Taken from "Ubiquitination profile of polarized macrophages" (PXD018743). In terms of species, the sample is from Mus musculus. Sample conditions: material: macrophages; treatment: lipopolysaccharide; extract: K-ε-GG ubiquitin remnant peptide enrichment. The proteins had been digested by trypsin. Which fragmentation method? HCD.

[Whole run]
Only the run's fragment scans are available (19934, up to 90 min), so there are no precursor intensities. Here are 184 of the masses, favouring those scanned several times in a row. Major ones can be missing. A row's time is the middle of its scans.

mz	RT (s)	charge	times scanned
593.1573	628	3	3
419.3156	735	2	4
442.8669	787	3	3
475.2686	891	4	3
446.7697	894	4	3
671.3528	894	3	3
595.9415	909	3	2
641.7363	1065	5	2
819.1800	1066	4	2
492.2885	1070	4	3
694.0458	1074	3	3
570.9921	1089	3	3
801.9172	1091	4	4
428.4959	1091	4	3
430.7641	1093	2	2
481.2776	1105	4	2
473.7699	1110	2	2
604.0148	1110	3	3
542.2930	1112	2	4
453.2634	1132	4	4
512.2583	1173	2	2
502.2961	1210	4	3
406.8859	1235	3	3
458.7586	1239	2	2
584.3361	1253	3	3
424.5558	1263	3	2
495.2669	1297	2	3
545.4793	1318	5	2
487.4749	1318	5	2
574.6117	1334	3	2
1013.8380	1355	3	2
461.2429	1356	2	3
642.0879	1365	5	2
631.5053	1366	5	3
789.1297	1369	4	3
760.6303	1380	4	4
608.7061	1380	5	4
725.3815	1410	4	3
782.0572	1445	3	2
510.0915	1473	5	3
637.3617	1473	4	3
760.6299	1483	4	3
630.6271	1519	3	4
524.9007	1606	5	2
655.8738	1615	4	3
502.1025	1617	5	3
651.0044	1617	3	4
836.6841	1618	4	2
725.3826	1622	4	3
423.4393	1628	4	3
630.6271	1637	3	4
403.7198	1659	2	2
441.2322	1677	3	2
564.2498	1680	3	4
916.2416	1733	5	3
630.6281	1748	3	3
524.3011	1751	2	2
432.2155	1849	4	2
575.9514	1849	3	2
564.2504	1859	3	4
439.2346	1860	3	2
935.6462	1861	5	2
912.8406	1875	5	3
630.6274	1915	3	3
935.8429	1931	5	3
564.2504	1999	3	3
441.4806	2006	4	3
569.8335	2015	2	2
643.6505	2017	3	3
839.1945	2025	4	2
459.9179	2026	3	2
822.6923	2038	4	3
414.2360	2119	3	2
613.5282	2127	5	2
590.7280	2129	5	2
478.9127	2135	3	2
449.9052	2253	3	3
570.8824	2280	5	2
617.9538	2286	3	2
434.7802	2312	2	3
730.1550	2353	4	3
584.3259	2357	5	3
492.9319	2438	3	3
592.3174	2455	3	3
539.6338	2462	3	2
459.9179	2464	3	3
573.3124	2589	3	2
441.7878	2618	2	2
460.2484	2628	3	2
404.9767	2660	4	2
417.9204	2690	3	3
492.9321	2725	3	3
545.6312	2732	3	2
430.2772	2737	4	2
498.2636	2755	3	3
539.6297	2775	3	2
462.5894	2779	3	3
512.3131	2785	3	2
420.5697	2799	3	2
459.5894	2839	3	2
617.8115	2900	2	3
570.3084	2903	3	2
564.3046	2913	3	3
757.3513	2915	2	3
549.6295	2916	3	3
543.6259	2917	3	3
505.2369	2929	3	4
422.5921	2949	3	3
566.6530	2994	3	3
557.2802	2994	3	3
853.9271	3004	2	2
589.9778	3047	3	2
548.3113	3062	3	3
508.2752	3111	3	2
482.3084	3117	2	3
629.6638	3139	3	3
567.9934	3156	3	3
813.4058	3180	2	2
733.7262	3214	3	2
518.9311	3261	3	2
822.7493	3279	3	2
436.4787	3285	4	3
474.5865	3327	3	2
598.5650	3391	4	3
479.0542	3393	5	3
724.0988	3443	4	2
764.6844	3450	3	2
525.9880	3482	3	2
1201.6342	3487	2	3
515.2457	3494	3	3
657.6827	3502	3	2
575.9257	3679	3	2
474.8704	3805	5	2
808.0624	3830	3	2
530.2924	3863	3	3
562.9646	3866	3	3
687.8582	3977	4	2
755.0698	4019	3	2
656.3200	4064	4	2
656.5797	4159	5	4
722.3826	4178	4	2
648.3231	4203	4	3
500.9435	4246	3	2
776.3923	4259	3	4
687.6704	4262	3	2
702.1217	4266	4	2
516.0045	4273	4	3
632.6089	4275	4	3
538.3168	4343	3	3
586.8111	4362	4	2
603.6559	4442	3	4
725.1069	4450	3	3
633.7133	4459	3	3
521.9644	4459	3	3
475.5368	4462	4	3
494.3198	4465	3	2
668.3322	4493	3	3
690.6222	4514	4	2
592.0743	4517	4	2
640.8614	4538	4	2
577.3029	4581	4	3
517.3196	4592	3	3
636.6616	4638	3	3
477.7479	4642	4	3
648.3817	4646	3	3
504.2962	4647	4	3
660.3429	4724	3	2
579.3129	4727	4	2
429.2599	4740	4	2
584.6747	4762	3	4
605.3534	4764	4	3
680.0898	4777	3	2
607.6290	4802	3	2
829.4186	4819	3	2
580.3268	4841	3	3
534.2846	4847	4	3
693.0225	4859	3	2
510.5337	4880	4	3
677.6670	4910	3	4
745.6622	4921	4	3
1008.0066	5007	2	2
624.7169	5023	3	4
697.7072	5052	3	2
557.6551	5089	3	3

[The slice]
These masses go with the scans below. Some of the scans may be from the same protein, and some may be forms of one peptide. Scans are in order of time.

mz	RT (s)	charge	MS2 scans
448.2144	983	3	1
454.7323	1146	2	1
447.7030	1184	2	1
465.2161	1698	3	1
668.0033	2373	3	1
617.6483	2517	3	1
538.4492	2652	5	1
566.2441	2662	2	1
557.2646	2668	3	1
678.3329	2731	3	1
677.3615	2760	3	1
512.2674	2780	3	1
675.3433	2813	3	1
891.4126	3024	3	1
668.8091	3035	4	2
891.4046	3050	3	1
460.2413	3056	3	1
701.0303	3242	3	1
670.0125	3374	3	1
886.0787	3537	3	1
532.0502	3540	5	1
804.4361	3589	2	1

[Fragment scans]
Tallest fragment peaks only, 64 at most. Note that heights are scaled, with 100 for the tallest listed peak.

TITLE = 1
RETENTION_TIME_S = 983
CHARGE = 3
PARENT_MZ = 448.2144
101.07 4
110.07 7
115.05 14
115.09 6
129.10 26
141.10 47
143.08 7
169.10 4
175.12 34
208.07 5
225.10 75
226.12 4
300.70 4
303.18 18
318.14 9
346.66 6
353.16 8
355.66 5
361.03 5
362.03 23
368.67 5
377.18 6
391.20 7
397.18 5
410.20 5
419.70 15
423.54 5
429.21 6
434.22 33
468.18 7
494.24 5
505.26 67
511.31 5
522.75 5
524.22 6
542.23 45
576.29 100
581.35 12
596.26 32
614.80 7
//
Matched peaks: 175.12 (y1 +R) | 303.18 (y2 +Q) | 434.22 (y3 +M) | 505.26 (y4 +A) | 576.29 (y5 +A) | 225.10 (b2 +SH) | 353.16 (b3 +Q) | 468.18 (b4 +D) | 115.09 (AA-CO internal) | 143.08 (AA internal) | 101.07 (imm Q) | 110.07 (imm H)
Leading candidate: SHQDGK[+114.0429]AAMQR
Est. probability: 99%
Protein: S-adenosyl-L-methionine-dependent tRNA 4-demethylwyosine synthase TYW1 (Tyw1, Q8BJM7)

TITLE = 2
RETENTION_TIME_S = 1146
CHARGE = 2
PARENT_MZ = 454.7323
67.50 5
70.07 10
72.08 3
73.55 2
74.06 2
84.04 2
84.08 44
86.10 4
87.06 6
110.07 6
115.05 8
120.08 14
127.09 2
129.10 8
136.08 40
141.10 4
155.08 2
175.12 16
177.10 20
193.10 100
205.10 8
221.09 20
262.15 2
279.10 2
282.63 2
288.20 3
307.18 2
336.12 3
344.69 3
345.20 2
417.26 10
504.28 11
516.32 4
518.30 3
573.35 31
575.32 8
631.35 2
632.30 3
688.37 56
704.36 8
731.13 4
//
Matched peaks: 175.12 (y1 +R) | 417.26 (y2 +K[+114.0429]) | 516.32 (y3 +V) | 573.35 (y4 +G) | 688.37 (y5 +D) | 344.69 (y5 2+) | 221.09 (b2 +GY) | 336.12 (b3 +D) | 193.10 (a2) | 279.10 (YD internal) | 72.08 (imm V) | 136.08 (imm Y)
Leading candidate: GYDGVK[+114.0429]R
Est. probability: 99%
Protein: Sentrin-specific protease 3 (Senp3, Q9EP97)

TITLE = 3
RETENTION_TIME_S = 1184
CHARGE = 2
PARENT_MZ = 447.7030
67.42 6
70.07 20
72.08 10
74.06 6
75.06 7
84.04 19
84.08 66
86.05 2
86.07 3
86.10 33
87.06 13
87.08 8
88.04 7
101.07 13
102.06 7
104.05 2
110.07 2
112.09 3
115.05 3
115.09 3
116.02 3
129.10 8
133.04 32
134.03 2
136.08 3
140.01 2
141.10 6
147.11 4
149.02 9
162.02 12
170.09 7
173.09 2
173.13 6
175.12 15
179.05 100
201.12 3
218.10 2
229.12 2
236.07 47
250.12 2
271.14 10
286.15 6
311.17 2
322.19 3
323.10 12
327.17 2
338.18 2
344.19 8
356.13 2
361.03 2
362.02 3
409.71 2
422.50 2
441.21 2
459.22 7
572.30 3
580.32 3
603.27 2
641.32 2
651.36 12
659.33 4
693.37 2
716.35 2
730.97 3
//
Matched peaks: 179.05 (y1 +C[+57.0215]) | 236.07 (y2 +G) | 323.10 (y3 +S) | 344.19 (b2 +TK[+114.0429]) | 459.22 (b3 +D) | 572.30 (b4 +I) | 659.33 (b5 +S) | 716.35 (b6 +G) | 327.17 (b2-NH3) | 441.21 (b3-H2O) | 641.32 (b5-H2O) | 74.06 (a1) | 86.10 (imm L/I) | 88.04 (imm D) | 133.04 (imm C(cam))
Leading candidate: TK[+114.0429]DISGC[+57.0215]
Est. probability: 99%
Protein: S-adenosyl-L-methionine-dependent tRNA 4-demethylwyosine synthase TYW1 (Tyw1, Q8BJM7)

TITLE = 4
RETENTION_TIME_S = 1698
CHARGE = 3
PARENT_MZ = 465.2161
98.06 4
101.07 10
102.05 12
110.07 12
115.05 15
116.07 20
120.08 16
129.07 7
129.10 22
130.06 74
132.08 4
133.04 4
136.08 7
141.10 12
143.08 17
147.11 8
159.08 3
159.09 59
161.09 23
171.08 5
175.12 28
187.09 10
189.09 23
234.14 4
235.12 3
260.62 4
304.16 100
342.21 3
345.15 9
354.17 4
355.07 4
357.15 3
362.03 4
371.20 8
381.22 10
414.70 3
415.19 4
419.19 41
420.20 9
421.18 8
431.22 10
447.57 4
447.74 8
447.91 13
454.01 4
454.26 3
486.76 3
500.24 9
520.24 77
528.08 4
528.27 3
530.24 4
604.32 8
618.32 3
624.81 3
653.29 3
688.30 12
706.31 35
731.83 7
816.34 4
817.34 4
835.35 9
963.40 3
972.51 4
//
Matched peaks: 175.12 (y1 +R) | 304.16 (y2 +E) | 419.19 (y3 +D) | 520.24 (y4 +T) | 260.62 (y4 2+) | 706.31 (y5 +W) | 835.35 (y6 +E) | 189.09 (b2 +ST) | 431.22 (b3 +K[+114.0429]) | 688.30 (y5-H2O) | 345.15 (y5-NH3 2+) | 171.08 (b2-H2O) | 161.09 (a2) | 371.20 (K[+114.0429]Q internal) | 500.24 (K[+114.0429]QE internal) | 101.07 (imm Q) | 102.05 (imm E) | 159.09 (imm W)
Leading candidate: STK[+114.0429]QEWTDER
Est. probability: 99%
Protein: GRB2-associated-binding protein 3 (Gab3, Q8BSM5)

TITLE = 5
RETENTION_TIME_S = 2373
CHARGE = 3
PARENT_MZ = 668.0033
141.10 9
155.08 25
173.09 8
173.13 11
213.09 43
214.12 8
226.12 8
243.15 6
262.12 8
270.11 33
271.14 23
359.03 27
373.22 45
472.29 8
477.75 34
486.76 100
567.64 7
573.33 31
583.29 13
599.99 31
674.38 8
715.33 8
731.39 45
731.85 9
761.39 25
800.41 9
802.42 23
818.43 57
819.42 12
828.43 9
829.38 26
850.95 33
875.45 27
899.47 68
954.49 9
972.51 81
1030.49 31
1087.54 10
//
Matched peaks: 373.22 (y3 +PTR) | 472.29 (y4 +V) | 573.33 (y5 +T) | 674.38 (y6 +T) | 731.39 (y7 +G) | 875.45 (y9 +GS) | 972.51 (y10 +P) | 486.76 (y10 2+) | 1087.54 (y11 +D) | 761.39 (b7) | 818.43 (b8 +G) | 1030.49 (b10 +PD) | 715.33 (b15 2+) | 954.49 (y10-H2O) | 477.75 (y10-H2O 2+) | 800.41 (b8-H2O) | 155.08 (GP internal) | 213.09 (PD internal) | 262.12 (GGF internal) | 270.11 (GPD internal)
Leading candidate: LK[+114.0429]SGGGFGPDPGSGTTVPTR
Est. probability: 99%
Protein: Sentrin-specific protease 3 (Senp3, Q9EP97)

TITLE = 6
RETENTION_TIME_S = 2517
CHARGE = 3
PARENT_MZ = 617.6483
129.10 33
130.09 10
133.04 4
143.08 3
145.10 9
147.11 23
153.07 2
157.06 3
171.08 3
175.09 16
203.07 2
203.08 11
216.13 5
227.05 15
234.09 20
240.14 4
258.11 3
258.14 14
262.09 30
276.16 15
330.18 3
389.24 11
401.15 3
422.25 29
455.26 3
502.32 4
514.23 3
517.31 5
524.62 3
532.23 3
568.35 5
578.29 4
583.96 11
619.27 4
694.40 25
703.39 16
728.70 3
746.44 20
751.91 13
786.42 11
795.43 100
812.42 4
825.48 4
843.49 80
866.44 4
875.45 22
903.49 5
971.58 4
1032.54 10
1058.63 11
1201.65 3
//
Matched peaks: 147.11 (y1 +K) | 276.16 (y2 +E) | 389.24 (y3 +L) | 502.32 (y4 +L) | 746.44 (y6 +PF) | 843.49 (y7 +P) | 422.25 (y7 2+) | 971.58 (y8 +K) | 1058.63 (y9 +S) | 694.40 (y11 2+ +SK[+114.0429]) | 751.91 (y12 2+ +D) | 795.43 (y13 2+ +S) | 875.45 (y14 2+ +C[+57.0215]) | 583.96 (y14 3+) | 262.09 (b2 +TC[+57.0215]) | 129.10 (y1-H2O) | 130.09 (y1-NH3) | 258.14 (y2-H2O) | 825.48 (y7-H2O) | 786.42 (y13-H2O 2+) | 866.44 (y14-H2O 2+) | 234.09 (a2) | 203.07 (SD internal) | 216.13 (SK internal) | 330.18 (SK[+114.0429] internal) | 455.26 (PPFL internal) | 532.23 (SDSK[+114.0429] internal) | 568.35 (PPFLL internal) | 133.04 (imm C(cam))
Leading candidate: TC[+57.0215]SDSK[+114.0429]SKPPFLLEK
Est. probability: 98%
Protein: Nck-associated protein 1-like (Nckap1l, Q8K1X4)

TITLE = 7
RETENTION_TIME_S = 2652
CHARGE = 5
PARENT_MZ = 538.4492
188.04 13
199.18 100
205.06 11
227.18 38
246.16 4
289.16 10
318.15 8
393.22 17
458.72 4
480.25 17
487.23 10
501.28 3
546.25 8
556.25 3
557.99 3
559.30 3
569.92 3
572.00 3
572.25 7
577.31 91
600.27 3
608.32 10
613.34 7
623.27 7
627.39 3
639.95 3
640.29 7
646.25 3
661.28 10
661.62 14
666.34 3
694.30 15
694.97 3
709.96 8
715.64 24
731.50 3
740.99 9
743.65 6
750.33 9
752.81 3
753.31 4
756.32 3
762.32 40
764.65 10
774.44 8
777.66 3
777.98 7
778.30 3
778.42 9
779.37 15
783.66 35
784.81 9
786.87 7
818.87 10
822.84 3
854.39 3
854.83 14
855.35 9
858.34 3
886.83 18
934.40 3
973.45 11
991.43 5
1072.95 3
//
Matched peaks: 246.16 (y2 +AR) | 393.22 (y3 +F) | 480.25 (y4 +S) | 577.31 (y5 +P) | 289.16 (y5 2+) | 779.37 (y7 +SD) | 458.72 (y8 2+ +H) | 973.45 (y9 +G) | 487.23 (y9 2+) | 750.33 (y13 2+) | 818.87 (y14 2+ +H) | 546.25 (y14 3+) | 854.39 (y15 2+ +A) | 934.40 (y16 2+ +C[+57.0215]) | 623.27 (y16 3+) | 991.43 (y17 2+ +N) | 661.28 (y17 3+) | 1072.95 (y18 2+ +Y) | 715.64 (y18 3+) | 764.65 (y19 3+ +M[+15.9949]) | 783.66 (y20 3+ +G) | 227.18 (b2 +IL) | 559.30 (y5-H2O) | 786.87 (y14-CH4SO 2+) | 199.18 (a2) | 205.06 (GM[+15.9949] internal) | 318.15 (IGM[+15.9949] internal) | 661.62 (y17 3+ M+1)
Leading candidate: ILIGM[+15.9949]YNC[+57.0215]AHEM[+15.9949]LHGHSDPSFAR
Est. probability: 99%
Protein: Nck-associated protein 1-like (Nckap1l, Q8K1X4)

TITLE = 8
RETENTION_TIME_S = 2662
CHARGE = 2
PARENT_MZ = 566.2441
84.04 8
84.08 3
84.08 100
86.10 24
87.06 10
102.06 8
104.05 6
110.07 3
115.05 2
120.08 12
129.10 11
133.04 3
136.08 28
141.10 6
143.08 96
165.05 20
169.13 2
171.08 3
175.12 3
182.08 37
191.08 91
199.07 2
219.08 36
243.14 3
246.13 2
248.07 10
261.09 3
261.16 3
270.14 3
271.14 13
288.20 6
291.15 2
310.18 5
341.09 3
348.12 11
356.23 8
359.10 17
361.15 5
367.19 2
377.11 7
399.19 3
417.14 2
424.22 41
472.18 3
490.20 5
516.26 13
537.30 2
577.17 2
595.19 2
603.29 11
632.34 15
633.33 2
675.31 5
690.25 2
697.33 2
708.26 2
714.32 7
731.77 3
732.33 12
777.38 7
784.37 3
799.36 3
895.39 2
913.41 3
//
Matched peaks: 182.08 (y1 +Y) | 424.22 (y2 +K[+114.0429]) | 537.30 (y3 +L) | 697.33 (y4 +C[+57.0215]) | 784.37 (y5 +S) | 913.41 (y6 +E) | 219.08 (b2 +SM) | 348.12 (b3 +E) | 595.19 (b5 +SC[+57.0215]) | 708.26 (b6 +L) | 895.39 (y6-H2O) | 417.14 (b4-H2O) | 577.17 (b5-H2O) | 690.25 (b6-H2O) | 191.08 (a2) | 359.10 (ESC[+57.0215]-H2O internal) | 361.15 (SC[+57.0215]L internal) | 377.11 (ESC[+57.0215] internal) | 490.20 (ESC[+57.0215]L internal) | 516.26 (C[+57.0215]LK[+114.0429] internal) | 603.29 (SC[+57.0215]LK[+114.0429] internal) | 84.04 (imm E-H2O) | 86.10 (imm L/I) | 102.06 (imm E) | 104.05 (imm M) | 133.04 (imm C(cam)) | 136.08 (imm Y)
Leading candidate: SMESC[+57.0215]LK[+114.0429]Y
Est. probability: 99%
Protein: Nck-associated protein 1-like (Nckap1l, Q8K1X4)

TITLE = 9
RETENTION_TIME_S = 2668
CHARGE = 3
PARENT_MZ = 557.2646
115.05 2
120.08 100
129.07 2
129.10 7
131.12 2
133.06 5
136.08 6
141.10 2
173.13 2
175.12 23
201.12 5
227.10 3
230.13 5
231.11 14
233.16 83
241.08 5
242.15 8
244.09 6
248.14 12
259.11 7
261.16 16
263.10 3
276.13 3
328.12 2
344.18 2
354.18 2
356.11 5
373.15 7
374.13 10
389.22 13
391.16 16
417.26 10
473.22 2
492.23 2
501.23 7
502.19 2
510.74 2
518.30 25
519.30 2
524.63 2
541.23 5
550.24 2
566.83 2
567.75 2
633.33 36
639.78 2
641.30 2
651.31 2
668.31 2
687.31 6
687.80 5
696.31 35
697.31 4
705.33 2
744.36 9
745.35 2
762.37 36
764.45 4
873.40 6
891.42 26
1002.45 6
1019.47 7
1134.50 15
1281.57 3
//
Matched peaks: 175.12 (y1 +R) | 417.26 (y2 +K[+114.0429]) | 518.30 (y3 +T) | 633.33 (y4 +D) | 762.37 (y5 +E) | 891.42 (y6 +E) | 1019.47 (y7 +Q) | 1134.50 (y8 +D) | 567.75 (y8 2+) | 1281.57 (y9 +F) | 261.16 (b2 +FI) | 389.22 (b3 +Q) | 651.31 (b5 +FD) | 744.36 (y5-H2O) | 745.35 (y5-NH3) | 873.40 (y6-H2O) | 1002.45 (y7-NH3) | 501.23 (y7-H2O 2+) | 696.31 (y10-H2O 2+) | 233.16 (a2) | 242.15 (IQ internal) | 244.09 (DQ internal) | 248.14 (QF-CO internal) | 263.10 (FD internal) | 276.13 (QF internal) | 391.16 (QFD internal) | 120.08 (imm F)
Leading candidate: FIQFDQEEDTK[+114.0429]R
Est. probability: 99%
Protein: Ufm1-specific protease 2 (Ufsp2, Q99K23)

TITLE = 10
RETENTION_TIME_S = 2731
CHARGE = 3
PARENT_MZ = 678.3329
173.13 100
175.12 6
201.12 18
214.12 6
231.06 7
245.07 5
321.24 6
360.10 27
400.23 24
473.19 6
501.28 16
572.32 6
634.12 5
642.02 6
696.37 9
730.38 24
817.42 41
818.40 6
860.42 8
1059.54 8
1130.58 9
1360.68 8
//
Matched peaks: 175.12 (y1 +R) | 400.23 (y3 +PQ) | 501.28 (y4 +T) | 572.32 (y5 +A) | 730.38 (y7 +GT) | 817.42 (y8 +S) | 1059.54 (y9 +K[+114.0429]) | 1130.58 (y10 +A) | 1360.68 (y12 +TE) | 201.12 (b2 +SI) | 173.13 (a2) | 231.06 (DD internal) | 360.10 (DDE internal) | 473.19 (IDDE internal)
Leading candidate: SIDDEITEAK[+114.0429]SGTATPQR
Est. probability: 99%
Protein: 5'-AMP-activated protein kinase catalytic subunit alpha-1 (Prkaa1, Q5EG47)

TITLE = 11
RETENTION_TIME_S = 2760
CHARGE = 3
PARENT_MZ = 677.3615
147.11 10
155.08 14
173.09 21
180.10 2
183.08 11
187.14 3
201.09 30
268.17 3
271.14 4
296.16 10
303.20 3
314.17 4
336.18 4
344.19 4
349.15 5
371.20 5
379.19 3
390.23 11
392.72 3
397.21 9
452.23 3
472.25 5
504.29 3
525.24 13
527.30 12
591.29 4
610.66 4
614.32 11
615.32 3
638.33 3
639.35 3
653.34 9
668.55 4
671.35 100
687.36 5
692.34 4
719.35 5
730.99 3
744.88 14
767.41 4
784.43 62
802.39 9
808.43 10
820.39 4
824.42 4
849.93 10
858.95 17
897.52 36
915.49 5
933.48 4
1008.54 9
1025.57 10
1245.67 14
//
Matched peaks: 147.11 (y1 +K) | 303.20 (y3 +GV) | 390.23 (y4 +S) | 527.30 (y5 +H) | 614.32 (y6 +S) | 671.35 (y7 +G) | 336.18 (y7 2+) | 784.43 (y8 +I) | 392.72 (y8 2+) | 897.52 (y9 +L) | 1025.57 (y10 +Q) | 1245.67 (y12 +GY) | 687.36 (y13 2+ +Q) | 808.43 (y14 2+ +K[+114.0429]) | 858.95 (y15 2+ +T) | 915.49 (y16 2+ +L) | 610.66 (y16 3+) | 201.09 (b2 +EA) | 314.17 (b3 +L) | 653.34 (y7-H2O) | 1008.54 (y10-NH3) | 504.29 (y10-H2O 2+) | 183.08 (b2-H2O) | 296.16 (b3-H2O) | 397.21 (b4-H2O) | 639.35 (b5-H2O) | 767.41 (b6-H2O) | 824.42 (b7-H2O) | 615.32 (b10-NH3 2+) | 933.48 (b17-H2O 2+) | 173.09 (a2) | 344.19 (TK[+114.0429] internal) | 349.15 (QGY internal) | 371.20 (K[+114.0429]Q internal) | 591.29 (K[+114.0429]QGY internal)
Leading candidate: EALTK[+114.0429]QGYQLIGSHSGVK
Est. probability: 99%
Protein: S-adenosyl-L-methionine-dependent tRNA 4-demethylwyosine synthase TYW1 (Tyw1, Q8BJM7)

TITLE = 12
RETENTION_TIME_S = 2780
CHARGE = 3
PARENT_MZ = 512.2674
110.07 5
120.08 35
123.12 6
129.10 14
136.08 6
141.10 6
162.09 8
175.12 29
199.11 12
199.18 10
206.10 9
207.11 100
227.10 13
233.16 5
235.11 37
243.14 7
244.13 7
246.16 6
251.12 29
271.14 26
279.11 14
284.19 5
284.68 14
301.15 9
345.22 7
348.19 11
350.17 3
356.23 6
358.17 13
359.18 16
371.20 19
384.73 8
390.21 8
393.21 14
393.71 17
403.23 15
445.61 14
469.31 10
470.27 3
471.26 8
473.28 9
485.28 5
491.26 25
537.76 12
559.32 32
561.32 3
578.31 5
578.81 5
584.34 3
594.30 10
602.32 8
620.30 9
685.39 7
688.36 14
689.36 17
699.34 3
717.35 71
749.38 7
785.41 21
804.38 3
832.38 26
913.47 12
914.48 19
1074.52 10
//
Matched peaks: 175.12 (y1 +R) | 390.21 (y3 +SQ) | 491.26 (y4 +T) | 620.30 (y5 +E) | 717.35 (y6 +P) | 359.18 (y6 2+) | 832.38 (y7 +D) | 1074.52 (y8 +K[+114.0429]) | 537.76 (y8 2+) | 594.30 (y9 2+ +L) | 235.11 (b2 +SF) | 348.19 (b3 +L) | 699.34 (y6-H2O) | 350.17 (y6-H2O 2+) | 207.11 (a2) | 199.11 (PE-CO internal) | 227.10 (PE internal) | 356.23 (LK[+114.0429] internal) | 358.17 (K[+114.0429]D internal) | 469.31 (LLK[+114.0429] internal) | 471.26 (LK[+114.0429]D internal) | 584.34 (LLK[+114.0429]D internal) | 120.08 (imm F)
Leading candidate: SFLLK[+114.0429]DPETSQR
Est. probability: 99%
Protein: Serine hydroxymethyltransferase, mitochondrial (Shmt2, Q9CZN7)

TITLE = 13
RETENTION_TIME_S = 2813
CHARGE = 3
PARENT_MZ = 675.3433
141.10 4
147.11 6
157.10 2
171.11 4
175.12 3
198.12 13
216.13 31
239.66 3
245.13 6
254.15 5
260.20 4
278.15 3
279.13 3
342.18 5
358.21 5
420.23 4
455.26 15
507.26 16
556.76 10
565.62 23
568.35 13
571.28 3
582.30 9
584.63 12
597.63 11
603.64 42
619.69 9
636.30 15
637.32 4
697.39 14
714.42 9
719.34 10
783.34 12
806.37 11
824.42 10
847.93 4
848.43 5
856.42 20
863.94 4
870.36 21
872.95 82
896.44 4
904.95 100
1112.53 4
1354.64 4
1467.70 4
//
Matched peaks: 147.11 (y1 +K) | 260.20 (y2 +L) | 420.23 (y3 +C[+57.0215]) | 507.26 (y4 +S) | 636.30 (y5 +E) | 783.34 (y6 +M[+15.9949]) | 870.36 (y7 +S) | 556.76 (y8 2+ +K[+114.0429]) | 1354.64 (y10 +LE) | 1467.70 (y11 +L) | 856.42 (y13 2+ +PF) | 571.28 (y13 3+) | 904.95 (y14 2+ +P) | 603.64 (y14 3+) | 216.13 (b2 +SK) | 157.10 (b3 2+ +P) | 245.13 (y4-H2O 2+) | 719.34 (y6-CH4SO) | 806.37 (y7-CH4SO) | 824.42 (y13-CH4SO 2+) | 872.95 (y14-CH4SO 2+) | 896.44 (y14-NH3 2+) | 198.12 (b2-H2O) | 342.18 (PPF internal) | 358.21 (PFL internal) | 455.26 (PPFL internal) | 568.35 (PPFLL internal) | 697.39 (PPFLLE internal)
Leading candidate: SKPPFLLEK[+114.0429]SM[+15.9949]ESC[+57.0215]LK
Est. probability: 99%
Protein: Nck-associated protein 1-like (Nckap1l, Q8K1X4)

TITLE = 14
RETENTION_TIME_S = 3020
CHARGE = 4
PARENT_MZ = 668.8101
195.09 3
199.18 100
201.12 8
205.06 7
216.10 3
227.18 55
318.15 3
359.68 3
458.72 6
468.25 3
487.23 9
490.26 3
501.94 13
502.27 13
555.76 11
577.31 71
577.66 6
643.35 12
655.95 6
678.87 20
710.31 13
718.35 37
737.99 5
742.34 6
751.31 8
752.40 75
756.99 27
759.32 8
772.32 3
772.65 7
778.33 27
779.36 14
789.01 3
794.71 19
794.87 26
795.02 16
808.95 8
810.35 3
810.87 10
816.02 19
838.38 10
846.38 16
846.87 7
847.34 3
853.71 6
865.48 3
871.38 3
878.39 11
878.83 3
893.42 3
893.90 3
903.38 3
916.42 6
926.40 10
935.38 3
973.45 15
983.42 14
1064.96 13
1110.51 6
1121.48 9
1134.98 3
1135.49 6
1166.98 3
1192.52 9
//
Against scan 7, the neutral mass is about 16.00 Da lighter. The peaks in common include scan 7's b2, y5, y7, y8 2+, y9 and y9 2+. Moved by the same mass, divided by the ion's charge: that scan's y13 2+ to 742.34, y14 2+ to 810.87, y15 2+ to 846.38, y16 2+ to 926.40, y17 2+ to 983.42.
Matched peaks: 577.31 (y5) | 779.36 (y7 +SD) | 916.42 (y8 +H) | 458.72 (y8 2+) | 973.45 (y9 +G) | 487.23 (y9 2+) | 1110.51 (y10 +H) | 555.76 (y10 2+) | 742.34 (y13 2+ +EML) | 810.87 (y14 2+ +H) | 846.38 (y15 2+ +A) | 926.40 (y16 2+ +C[+57.0215]) | 983.42 (y17 2+ +N) | 655.95 (y17 3+) | 1064.96 (y18 2+ +Y) | 710.31 (y18 3+) | 759.32 (y19 3+ +M[+15.9949]) | 1166.98 (y20 2+ +G) | 778.33 (y20 3+) | 816.02 (y21 3+ +I) | 853.71 (y22 3+ +L) | 227.18 (b2 +IL) | 1134.98 (y20-CH4SO 2+) | 199.18 (a2) | 195.09 (HG internal) | 205.06 (GM[+15.9949] internal) | 318.15 (IGM[+15.9949] internal) | 1135.49 (y20-CH4SO 2+ M+1)
Leading candidate: ILIGM[+15.9949]YNC[+57.0215]AHEMLHGHSDPSFAR
Est. probability: 99%
Protein: Nck-associated protein 1-like (Nckap1l, Q8K1X4)

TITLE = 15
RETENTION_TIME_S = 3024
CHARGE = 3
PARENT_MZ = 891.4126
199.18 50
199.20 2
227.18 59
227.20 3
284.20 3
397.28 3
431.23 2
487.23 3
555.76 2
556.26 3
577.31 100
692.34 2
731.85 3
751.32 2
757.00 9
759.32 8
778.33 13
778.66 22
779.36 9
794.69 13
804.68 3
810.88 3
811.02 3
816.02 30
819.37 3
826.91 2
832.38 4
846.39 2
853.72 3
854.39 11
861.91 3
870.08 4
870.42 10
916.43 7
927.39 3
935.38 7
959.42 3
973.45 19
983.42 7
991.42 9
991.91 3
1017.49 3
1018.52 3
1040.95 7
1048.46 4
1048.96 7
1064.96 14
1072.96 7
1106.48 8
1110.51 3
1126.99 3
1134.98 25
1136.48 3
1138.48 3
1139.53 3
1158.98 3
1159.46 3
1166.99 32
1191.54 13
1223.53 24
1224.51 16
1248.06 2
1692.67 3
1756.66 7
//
The same neutral mass as scan 14, in a different charge state and at about the same time. The peaks in common include that scan's y14 2+, y15 2+, y17 2+, y18 2+, y20 2+, y20 3+, y21 3+ and y22 3+.
Matched peaks: 577.31 (y5) | 692.34 (y6 +D) | 779.36 (y7 +S) | 916.43 (y8 +H) | 973.45 (y9 +G) | 487.23 (y9 2+) | 1110.51 (y10 +H) | 555.76 (y10 2+) | 810.88 (y14 2+) | 846.39 (y15 2+ +A) | 983.42 (y17 2+ +NC[+57.0215]) | 1064.96 (y18 2+ +Y) | 1138.48 (y19 2+ +M[+15.9949]) | 1166.99 (y20 2+ +G) | 778.33 (y20 3+) | 1223.53 (y21 2+ +I) | 816.02 (y21 3+) | 853.72 (y22 3+ +L) | 227.18 (b2 +IL) | 397.28 (b4 +IG) | 1048.46 (b18 2+) | 1106.48 (y19-CH4SO 2+) | 1134.98 (y20-CH4SO 2+) | 199.18 (a2) | 870.08 (precursor-CH4SO 3+) | 284.20 (LIG internal) | 431.23 (LIGM[+15.9949] internal) | 556.26 (y10 2+ M+1) | 778.66 (y20 3+ M+1) | 870.42 (precursor-CH4SO 3+ M+1) | 1048.96 (b18 2+ M+1)
Leading candidate: ILIGM[+15.9949]YNC[+57.0215]AHEMLHGHSDPSFAR
Est. probability: 60%
Lower-ranked matches: ILIGMYNC[+57.0215]AHEM[+15.9949]LHGHSDPSFAR [35%]
Protein: Nck-associated protein 1-like (Nckap1l, Q8K1X4)

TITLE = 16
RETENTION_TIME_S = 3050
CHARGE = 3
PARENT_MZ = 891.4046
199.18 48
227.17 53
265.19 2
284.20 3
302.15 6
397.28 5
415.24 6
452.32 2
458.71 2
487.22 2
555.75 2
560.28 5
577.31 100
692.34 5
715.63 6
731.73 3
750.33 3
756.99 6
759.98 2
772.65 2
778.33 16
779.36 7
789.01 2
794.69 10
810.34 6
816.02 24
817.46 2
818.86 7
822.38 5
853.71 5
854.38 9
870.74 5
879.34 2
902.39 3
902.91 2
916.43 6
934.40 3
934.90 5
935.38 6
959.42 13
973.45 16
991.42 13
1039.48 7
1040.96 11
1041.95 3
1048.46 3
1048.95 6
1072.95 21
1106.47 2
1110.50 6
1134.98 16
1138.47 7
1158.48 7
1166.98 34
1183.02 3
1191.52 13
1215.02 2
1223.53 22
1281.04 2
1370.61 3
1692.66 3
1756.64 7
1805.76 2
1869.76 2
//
Same neutral mass as scan 14, in a different charge state and at about the same time. A modification may sit on another residue here, which would move the fragments between the two sites. Recurring here: scan 14's y8 2+, y9, y9 2+, y10, y10 2+, y20 2+, y21 3+ and y22 3+.
Matched peaks: 577.31 (y5) | 692.34 (y6 +D) | 779.36 (y7 +S) | 916.43 (y8 +H) | 458.71 (y8 2+) | 973.45 (y9 +G) | 487.22 (y9 2+) | 1110.50 (y10 +H) | 555.75 (y10 2+) | 1370.61 (y12 +M[+15.9949]L) | 750.33 (y13 2+ +E) | 818.86 (y14 2+ +H) | 854.38 (y15 2+ +A) | 934.40 (y16 2+ +C[+57.0215]) | 991.42 (y17 2+ +N) | 1072.95 (y18 2+ +Y) | 1138.47 (y19 2+ +M) | 1166.98 (y20 2+ +G) | 1223.53 (y21 2+ +I) | 816.02 (y21 3+) | 853.71 (y22 3+ +L) | 227.17 (b2 +IL) | 397.28 (b4 +IG) | 1048.46 (b18 2+) | 560.28 (y5-NH3) | 810.34 (y14-NH3 2+) | 822.38 (y15-CH4SO 2+) | 959.42 (y17-CH4SO 2+) | 1040.96 (y18-CH4SO 2+) | 1106.47 (y19-CH4SO 2+) | 1134.98 (y20-CH4SO 2+) | 1158.48 (y20-NH3 2+) | 1191.52 (y21-CH4SO 2+) | 1215.02 (y21-NH3 2+) | 199.18 (a2) | 284.20 (LIG internal) | 302.15 (IGM internal) | 415.24 (LIGM internal) | 934.90 (y16 2+ M+1)
Leading candidate: ILIGMYNC[+57.0215]AHEM[+15.9949]LHGHSDPSFAR
Est. probability: 90%
Protein: Nck-associated protein 1-like (Nckap1l, Q8K1X4)

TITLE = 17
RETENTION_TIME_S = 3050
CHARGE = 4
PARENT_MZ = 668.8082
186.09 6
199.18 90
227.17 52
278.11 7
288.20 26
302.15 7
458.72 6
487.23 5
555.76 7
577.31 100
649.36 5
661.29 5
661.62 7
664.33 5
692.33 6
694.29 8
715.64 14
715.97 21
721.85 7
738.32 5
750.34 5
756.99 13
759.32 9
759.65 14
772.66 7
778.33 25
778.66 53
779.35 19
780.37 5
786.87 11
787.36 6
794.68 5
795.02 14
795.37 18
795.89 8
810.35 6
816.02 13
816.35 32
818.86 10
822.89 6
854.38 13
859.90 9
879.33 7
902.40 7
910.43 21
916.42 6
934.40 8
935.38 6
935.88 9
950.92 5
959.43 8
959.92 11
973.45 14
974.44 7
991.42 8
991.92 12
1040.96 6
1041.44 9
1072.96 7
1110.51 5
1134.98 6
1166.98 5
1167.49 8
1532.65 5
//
The same precursor as scan 14 and at about the same time. A modification may sit on another residue here, which would move the fragments between the two sites. Shared peaks include scan 14's y9, y9 2+, y10, y10 2+, y19 3+, y20 2+, y20 3+ and y21 3+.
Matched peaks: 577.31 (y5) | 692.33 (y6 +D) | 916.42 (y8 +HS) | 458.72 (y8 2+) | 973.45 (y9 +G) | 487.23 (y9 2+) | 1110.51 (y10 +H) | 555.76 (y10 2+) | 750.34 (y13 2+ +EM[+15.9949]L) | 818.86 (y14 2+ +H) | 854.38 (y15 2+ +A) | 934.40 (y16 2+ +C[+57.0215]) | 991.42 (y17 2+ +N) | 661.29 (y17 3+) | 1072.96 (y18 2+ +Y) | 715.64 (y18 3+) | 759.32 (y19 3+ +M) | 1166.98 (y20 2+ +G) | 778.33 (y20 3+) | 816.02 (y21 3+ +I) | 227.17 (b2 +IL) | 786.87 (y14-CH4SO 2+) | 810.35 (y14-NH3 2+) | 902.40 (y16-CH4SO 2+) | 1040.96 (y18-CH4SO 2+) | 1134.98 (y20-CH4SO 2+) | 199.18 (a2) | 278.11 (YN internal) | 302.15 (IGM internal) | 661.62 (y17 3+ M+1) | 715.97 (y18 3+ M+1) | 759.65 (y19 3+ M+1) | 778.66 (y20 3+ M+1) | 816.35 (y21 3+ M+1) | 991.92 (y17 2+ M+1) | 1167.49 (y20 2+ M+1)
Leading candidate: ILIGMYNC[+57.0215]AHEM[+15.9949]LHGHSDPSFAR
Est. probability: 99%
Protein: Nck-associated protein 1-like (Nckap1l, Q8K1X4)

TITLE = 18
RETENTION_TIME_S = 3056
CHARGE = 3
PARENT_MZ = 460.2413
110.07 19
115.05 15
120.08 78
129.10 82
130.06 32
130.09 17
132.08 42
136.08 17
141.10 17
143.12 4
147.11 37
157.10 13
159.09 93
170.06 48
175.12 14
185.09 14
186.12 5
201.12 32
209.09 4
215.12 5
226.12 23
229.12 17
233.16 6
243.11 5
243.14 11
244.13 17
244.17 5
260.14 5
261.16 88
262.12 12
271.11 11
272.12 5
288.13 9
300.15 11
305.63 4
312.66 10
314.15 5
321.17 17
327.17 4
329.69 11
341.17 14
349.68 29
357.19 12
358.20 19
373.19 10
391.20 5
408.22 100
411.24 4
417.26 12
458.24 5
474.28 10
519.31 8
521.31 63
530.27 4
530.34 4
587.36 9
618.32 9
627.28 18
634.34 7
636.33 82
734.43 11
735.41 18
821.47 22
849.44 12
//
Matched peaks: 147.11 (y1 +K) | 261.16 (y2 +N) | 408.22 (y3 +F) | 521.31 (y4 +I) | 636.33 (y5 +D) | 849.44 (y7 +NV) | 288.13 (b2 +WT) | 530.27 (b3 +K[+114.0429]) | 129.10 (y1-H2O) | 130.09 (y1-NH3) | 243.14 (y2-H2O) | 244.13 (y2-NH3) | 391.20 (y3-NH3) | 618.32 (y5-H2O) | 627.28 (b4-NH3) | 314.15 (b4-NH3 2+) | 260.14 (a2) | 201.12 (DI-CO internal) | 229.12 (DI internal) | 262.12 (FN internal) | 357.19 (K[+114.0429]N internal) | 458.24 (TK[+114.0429]N internal) | 120.08 (imm F) | 159.09 (imm W)
Leading candidate: WTK[+114.0429]NVDIFNK
Est. probability: 99%
Protein: Sentrin-specific protease 3 (Senp3, Q9EP97)

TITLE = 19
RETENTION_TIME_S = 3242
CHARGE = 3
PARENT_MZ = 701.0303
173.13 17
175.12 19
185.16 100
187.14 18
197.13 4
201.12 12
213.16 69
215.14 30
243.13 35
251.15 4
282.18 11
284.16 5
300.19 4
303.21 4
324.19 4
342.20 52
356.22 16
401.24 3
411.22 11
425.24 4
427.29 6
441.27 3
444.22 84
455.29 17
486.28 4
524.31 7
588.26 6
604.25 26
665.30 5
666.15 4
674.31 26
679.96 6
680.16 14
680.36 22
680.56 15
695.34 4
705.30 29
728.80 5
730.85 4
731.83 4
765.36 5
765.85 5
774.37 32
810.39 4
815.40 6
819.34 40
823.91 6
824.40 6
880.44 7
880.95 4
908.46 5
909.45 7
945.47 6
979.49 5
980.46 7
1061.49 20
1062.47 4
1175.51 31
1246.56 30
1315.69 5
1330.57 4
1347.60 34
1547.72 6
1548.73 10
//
Matched peaks: 175.12 (y1 +R) | 444.22 (y4 +PGD) | 604.25 (y5 +C[+57.0215]) | 705.30 (y6 +T) | 819.34 (y7 +N) | 1061.49 (y8 +K[+114.0429]) | 1175.51 (y9 +N) | 588.26 (y9 2+) | 1246.56 (y10 +A) | 1347.60 (y11 +T) | 674.31 (y11 2+) | 730.85 (y12 2+ +I) | 1547.72 (y13 +S) | 774.37 (y13 2+) | 823.91 (y14 2+ +V) | 880.44 (y15 2+ +L) | 213.16 (b2 +VL) | 342.20 (b3 +E) | 455.29 (b4 +L) | 1330.57 (y11-NH3) | 665.30 (y11-H2O 2+) | 765.36 (y13-H2O 2+) | 765.85 (y13-NH3 2+) | 815.40 (y14-NH3 2+) | 324.19 (b3-H2O) | 185.16 (a2) | 427.29 (a4) | 695.34 (precursor-NH3 3+) | 173.13 (SI-CO internal) | 187.14 (IT-CO internal) | 197.13 (IT-H2O internal) | 201.12 (SI internal) | 215.14 (IT internal) | 243.13 (LE internal) | 282.18 (LVS-H2O internal) | 300.19 (LVS internal) | 356.22 (LEL internal) | 401.24 (VSIT internal) | 1548.73 (y13 M+1)
Leading candidate: VLELVSITANK[+114.0429]NTC[+57.0215]PGDR
Est. probability: 99%
Protein: Serine hydroxymethyltransferase, mitochondrial (Shmt2, Q9CZN7)

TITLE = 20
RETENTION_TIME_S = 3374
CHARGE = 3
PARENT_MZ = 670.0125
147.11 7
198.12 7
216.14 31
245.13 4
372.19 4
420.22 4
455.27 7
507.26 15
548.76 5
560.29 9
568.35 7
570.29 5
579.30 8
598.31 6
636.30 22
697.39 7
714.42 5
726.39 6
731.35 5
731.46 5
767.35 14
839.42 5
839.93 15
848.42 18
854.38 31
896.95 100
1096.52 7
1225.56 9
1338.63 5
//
Against scan 13, the neutral mass is about 15.99 Da lighter. Recurring here: that scan's b2, y1, y3, y4 and y5. Moved by the same mass, divided by the ion's charge: scan 13's y6 to 767.35, y7 to 854.38, y8 2+ to 548.76, y10 to 1338.63, y13 2+ to 848.42.
Matched peaks: 147.11 (y1 +K) | 420.22 (y3 +C[+57.0215]L) | 507.26 (y4 +S) | 636.30 (y5 +E) | 767.35 (y6 +M) | 854.38 (y7 +S) | 1096.52 (y8 +K[+114.0429]) | 548.76 (y8 2+) | 1225.56 (y9 +E) | 1338.63 (y10 +L) | 848.42 (y13 2+ +PFL) | 896.95 (y14 2+ +P) | 598.31 (y14 3+) | 216.14 (b2 +SK) | 245.13 (y4-H2O 2+) | 839.42 (y13-H2O 2+) | 198.12 (b2-H2O) | 372.19 (EK[+114.0429] internal) | 455.27 (PPFL internal) | 568.35 (PPFLL internal) | 697.39 (PPFLLE internal)
Leading candidate: SKPPFLLEK[+114.0429]SMESC[+57.0215]LK
Est. probability: 99%
Protein: Nck-associated protein 1-like (Nckap1l, Q8K1X4)

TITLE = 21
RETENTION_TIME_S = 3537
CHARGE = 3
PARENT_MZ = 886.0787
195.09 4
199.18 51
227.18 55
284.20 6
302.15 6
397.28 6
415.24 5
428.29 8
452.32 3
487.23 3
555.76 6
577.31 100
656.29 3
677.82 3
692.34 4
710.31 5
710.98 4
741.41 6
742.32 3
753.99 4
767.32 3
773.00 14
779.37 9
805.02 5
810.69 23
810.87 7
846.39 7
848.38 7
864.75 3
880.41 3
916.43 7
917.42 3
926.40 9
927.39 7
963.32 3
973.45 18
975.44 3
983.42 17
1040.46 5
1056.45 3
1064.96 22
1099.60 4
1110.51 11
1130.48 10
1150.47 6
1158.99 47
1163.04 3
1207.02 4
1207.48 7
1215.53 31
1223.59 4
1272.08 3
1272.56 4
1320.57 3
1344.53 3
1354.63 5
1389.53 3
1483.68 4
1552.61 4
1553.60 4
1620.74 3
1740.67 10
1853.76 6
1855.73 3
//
Relative to scan 16, this peptide measures about 15.98 Da lighter. The peaks in common include scan 16's y5, y6, y7, y8, y9, y9 2+, y10 and y10 2+. Shifted by that mass, divided by the ion's charge: scan 16's b18 2+ to 1040.46, y12 to 1354.63, y14 2+ to 810.87, y15 2+ to 846.39, y16 2+ to 926.40.
Matched peaks: 577.31 (y5) | 692.34 (y6 +D) | 779.37 (y7 +S) | 916.43 (y8 +H) | 973.45 (y9 +G) | 487.23 (y9 2+) | 1110.51 (y10 +H) | 555.76 (y10 2+) | 1223.59 (y11 +L) | 1354.63 (y12 +M) | 677.82 (y12 2+) | 1483.68 (y13 +E) | 1620.74 (y14 +H) | 810.87 (y14 2+) | 846.39 (y15 2+ +A) | 926.40 (y16 2+ +C[+57.0215]) | 983.42 (y17 2+ +N) | 1064.96 (y18 2+ +Y) | 1130.48 (y19 2+ +M) | 1158.99 (y20 2+ +G) | 773.00 (y20 3+) | 1215.53 (y21 2+ +I) | 810.69 (y21 3+) | 1272.08 (y22 2+ +L) | 848.38 (y22 3+) | 227.18 (b2 +IL) | 397.28 (b4 +IG) | 1040.46 (b18 2+) | 1056.45 (y18-NH3 2+) | 1150.47 (y20-NH3 2+) | 1207.02 (y21-NH3 2+) | 199.18 (a2) | 880.41 (precursor-NH3 3+) | 195.09 (HG internal) | 284.20 (LIG internal) | 302.15 (IGM internal) | 415.24 (LIGM internal)
Leading candidate: ILIGMYNC[+57.0215]AHEMLHGHSDPSFAR
Est. probability: 99%
Protein: Nck-associated protein 1-like (Nckap1l, Q8K1X4)

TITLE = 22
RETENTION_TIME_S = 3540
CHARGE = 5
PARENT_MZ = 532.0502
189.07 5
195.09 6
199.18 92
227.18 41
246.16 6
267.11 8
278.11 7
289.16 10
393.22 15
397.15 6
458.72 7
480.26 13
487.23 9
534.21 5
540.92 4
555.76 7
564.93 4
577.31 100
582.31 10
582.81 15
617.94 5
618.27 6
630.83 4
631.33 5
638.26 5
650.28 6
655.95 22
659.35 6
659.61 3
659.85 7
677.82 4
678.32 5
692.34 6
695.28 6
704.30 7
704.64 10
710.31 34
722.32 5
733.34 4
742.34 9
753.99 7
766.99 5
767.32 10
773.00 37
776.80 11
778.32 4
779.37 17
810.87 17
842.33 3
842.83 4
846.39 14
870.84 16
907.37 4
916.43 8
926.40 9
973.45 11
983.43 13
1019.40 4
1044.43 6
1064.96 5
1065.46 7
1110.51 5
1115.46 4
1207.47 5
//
The same neutral mass as scan 21, in a different charge state and at about the same time. Recurring here: that scan's y10 2+, y12 2+, y14 2+, y15 2+, y16 2+, y17 2+, y18 2+ and y20 3+.
Matched peaks: 246.16 (y2 +AR) | 393.22 (y3 +F) | 480.26 (y4 +S) | 577.31 (y5 +P) | 289.16 (y5 2+) | 692.34 (y6 +D) | 779.37 (y7 +S) | 916.43 (y8 +H) | 458.72 (y8 2+) | 973.45 (y9 +G) | 487.23 (y9 2+) | 1110.51 (y10 +H) | 555.76 (y10 2+) | 677.82 (y12 2+ +ML) | 742.34 (y13 2+ +E) | 810.87 (y14 2+ +H) | 540.92 (y14 3+) | 846.39 (y15 2+ +A) | 926.40 (y16 2+ +C[+57.0215]) | 617.94 (y16 3+) | 983.43 (y17 2+ +N) | 655.95 (y17 3+) | 1064.96 (y18 2+ +Y) | 710.31 (y18 3+) | 753.99 (y19 3+ +M) | 773.00 (y20 3+ +G) | 227.18 (b2 +IL) | 733.34 (y13-H2O 2+) | 199.18 (a2) | 189.07 (GM internal) | 195.09 (HG internal) | 278.11 (YN internal) | 397.15 (GHSD internal) | 678.32 (y12 2+ M+1) | 1065.46 (y18 2+ M+1)
Leading candidate: ILIGMYNC[+57.0215]AHEMLHGHSDPSFAR
Est. probability: 99%
Protein: Nck-associated protein 1-like (Nckap1l, Q8K1X4)

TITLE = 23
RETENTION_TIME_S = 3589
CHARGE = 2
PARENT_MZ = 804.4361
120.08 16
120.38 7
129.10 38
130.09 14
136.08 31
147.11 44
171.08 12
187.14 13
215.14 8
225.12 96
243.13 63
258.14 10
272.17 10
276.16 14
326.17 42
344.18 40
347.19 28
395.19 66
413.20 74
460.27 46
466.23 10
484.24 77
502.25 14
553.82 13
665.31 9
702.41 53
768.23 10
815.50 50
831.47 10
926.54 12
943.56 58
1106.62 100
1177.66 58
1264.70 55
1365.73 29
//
Matched peaks: 147.11 (y1 +K) | 276.16 (y2 +E) | 347.19 (y3 +A) | 460.27 (y4 +L) | 702.41 (y5 +K[+114.0429]) | 815.50 (y6 +L) | 943.56 (y7 +Q) | 1106.62 (y8 +Y) | 553.82 (y8 2+) | 1177.66 (y9 +A) | 1264.70 (y10 +S) | 1365.73 (y11 +T) | 243.13 (b2 +[+42.0106]-SL) | 344.18 (b3 +T) | 502.25 (b5 +SA) | 665.31 (b6 +Y) | 129.10 (y1-H2O) | 130.09 (y1-NH3) | 258.14 (y2-H2O) | 926.54 (y7-NH3) | 225.12 (b2-H2O) | 326.17 (b3-H2O) | 413.20 (b4-H2O) | 484.24 (b5-H2O) | 215.14 (a2) | 136.08 (imm Y)
Leading candidate: [+42.0106]-SLTSAYQLK[+114.0429]LAEK
Est. probability: 99%
Protein: Nck-associated protein 1-like (Nckap1l, Q8K1X4)

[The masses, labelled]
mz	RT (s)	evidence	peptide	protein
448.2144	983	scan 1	SHQDGK[+114.0429]AAMQR	Tyw1
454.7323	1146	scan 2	GYDGVK[+114.0429]R	Senp3
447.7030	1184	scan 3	TK[+114.0429]DISGC[+57.0215]	Tyw1
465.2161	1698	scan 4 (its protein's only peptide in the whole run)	STK[+114.0429]QEWTDER	Gab3 (rests on one peptide)
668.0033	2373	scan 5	LK[+114.0429]SGGGFGPDPGSGTTVPTR	Senp3
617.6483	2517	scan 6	TC[+57.0215]SDSK[+114.0429]SKPPFLLEK	Nckap1l
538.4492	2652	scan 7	ILIGM[+15.9949]YNC[+57.0215]AHEM[+15.9949]LHGHSDPSFAR	Nckap1l
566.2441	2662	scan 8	SMESC[+57.0215]LK[+114.0429]Y	Nckap1l
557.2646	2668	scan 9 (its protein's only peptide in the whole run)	FIQFDQEEDTK[+114.0429]R	Ufsp2 (rests on one peptide)
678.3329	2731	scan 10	SIDDEITEAK[+114.0429]SGTATPQR	Prkaa1
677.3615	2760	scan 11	EALTK[+114.0429]QGYQLIGSHSGVK	Tyw1
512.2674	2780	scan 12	SFLLK[+114.0429]DPETSQR	Shmt2
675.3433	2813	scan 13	SKPPFLLEK[+114.0429]SM[+15.9949]ESC[+57.0215]LK	Nckap1l
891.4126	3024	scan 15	ILIGM[+15.9949]YNC[+57.0215]AHEMLHGHSDPSFAR (site uncertain)	Nckap1l
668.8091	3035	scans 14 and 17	ILIGM[+15.9949]YNC[+57.0215]AHEMLHGHSDPSFAR	Nckap1l
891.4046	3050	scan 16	ILIGMYNC[+57.0215]AHEM[+15.9949]LHGHSDPSFAR	Nckap1l
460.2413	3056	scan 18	WTK[+114.0429]NVDIFNK	Senp3
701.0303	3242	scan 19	VLELVSITANK[+114.0429]NTC[+57.0215]PGDR	Shmt2
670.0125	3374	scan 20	SKPPFLLEK[+114.0429]SMESC[+57.0215]LK	Nckap1l
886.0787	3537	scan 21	ILIGMYNC[+57.0215]AHEMLHGHSDPSFAR	Nckap1l
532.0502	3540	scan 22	ILIGMYNC[+57.0215]AHEMLHGHSDPSFAR	Nckap1l
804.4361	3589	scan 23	[+42.0106]-SLTSAYQLK[+114.0429]LAEK	Nckap1l

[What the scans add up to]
- Scans 1, 3 and 11: 3 peptides of S-adenosyl-L-methionine-dependent tRNA 4-demethylwyosine synthase TYW1 (Tyw1, Q8BJM7). These scans cover residues 321-331, 351-368 and 715-721 of its 721 residues.
- Scans 2, 5 and 18: 3 peptides of Sentrin-specific protease 3 (Senp3, Q9EP97). These scans cover residues 40-59 and 431-447 of its 568 residues.
- Scans 6, 7, 8, 13, 14, 15, 16, 17, 20, 21, 22 and 23: 5 peptides of Nck-associated protein 1-like (Nckap1l, Q8K1X4). These scans cover residues 2-14, 35-57 and 153-175 of its 1134 residues.
- Scans 12 and 19: 2 peptides of Serine hydroxymethyltransferase, mitochondrial (Shmt2, Q9CZN7). These scans cover residues 399-416 and 470-481 of its 504 residues.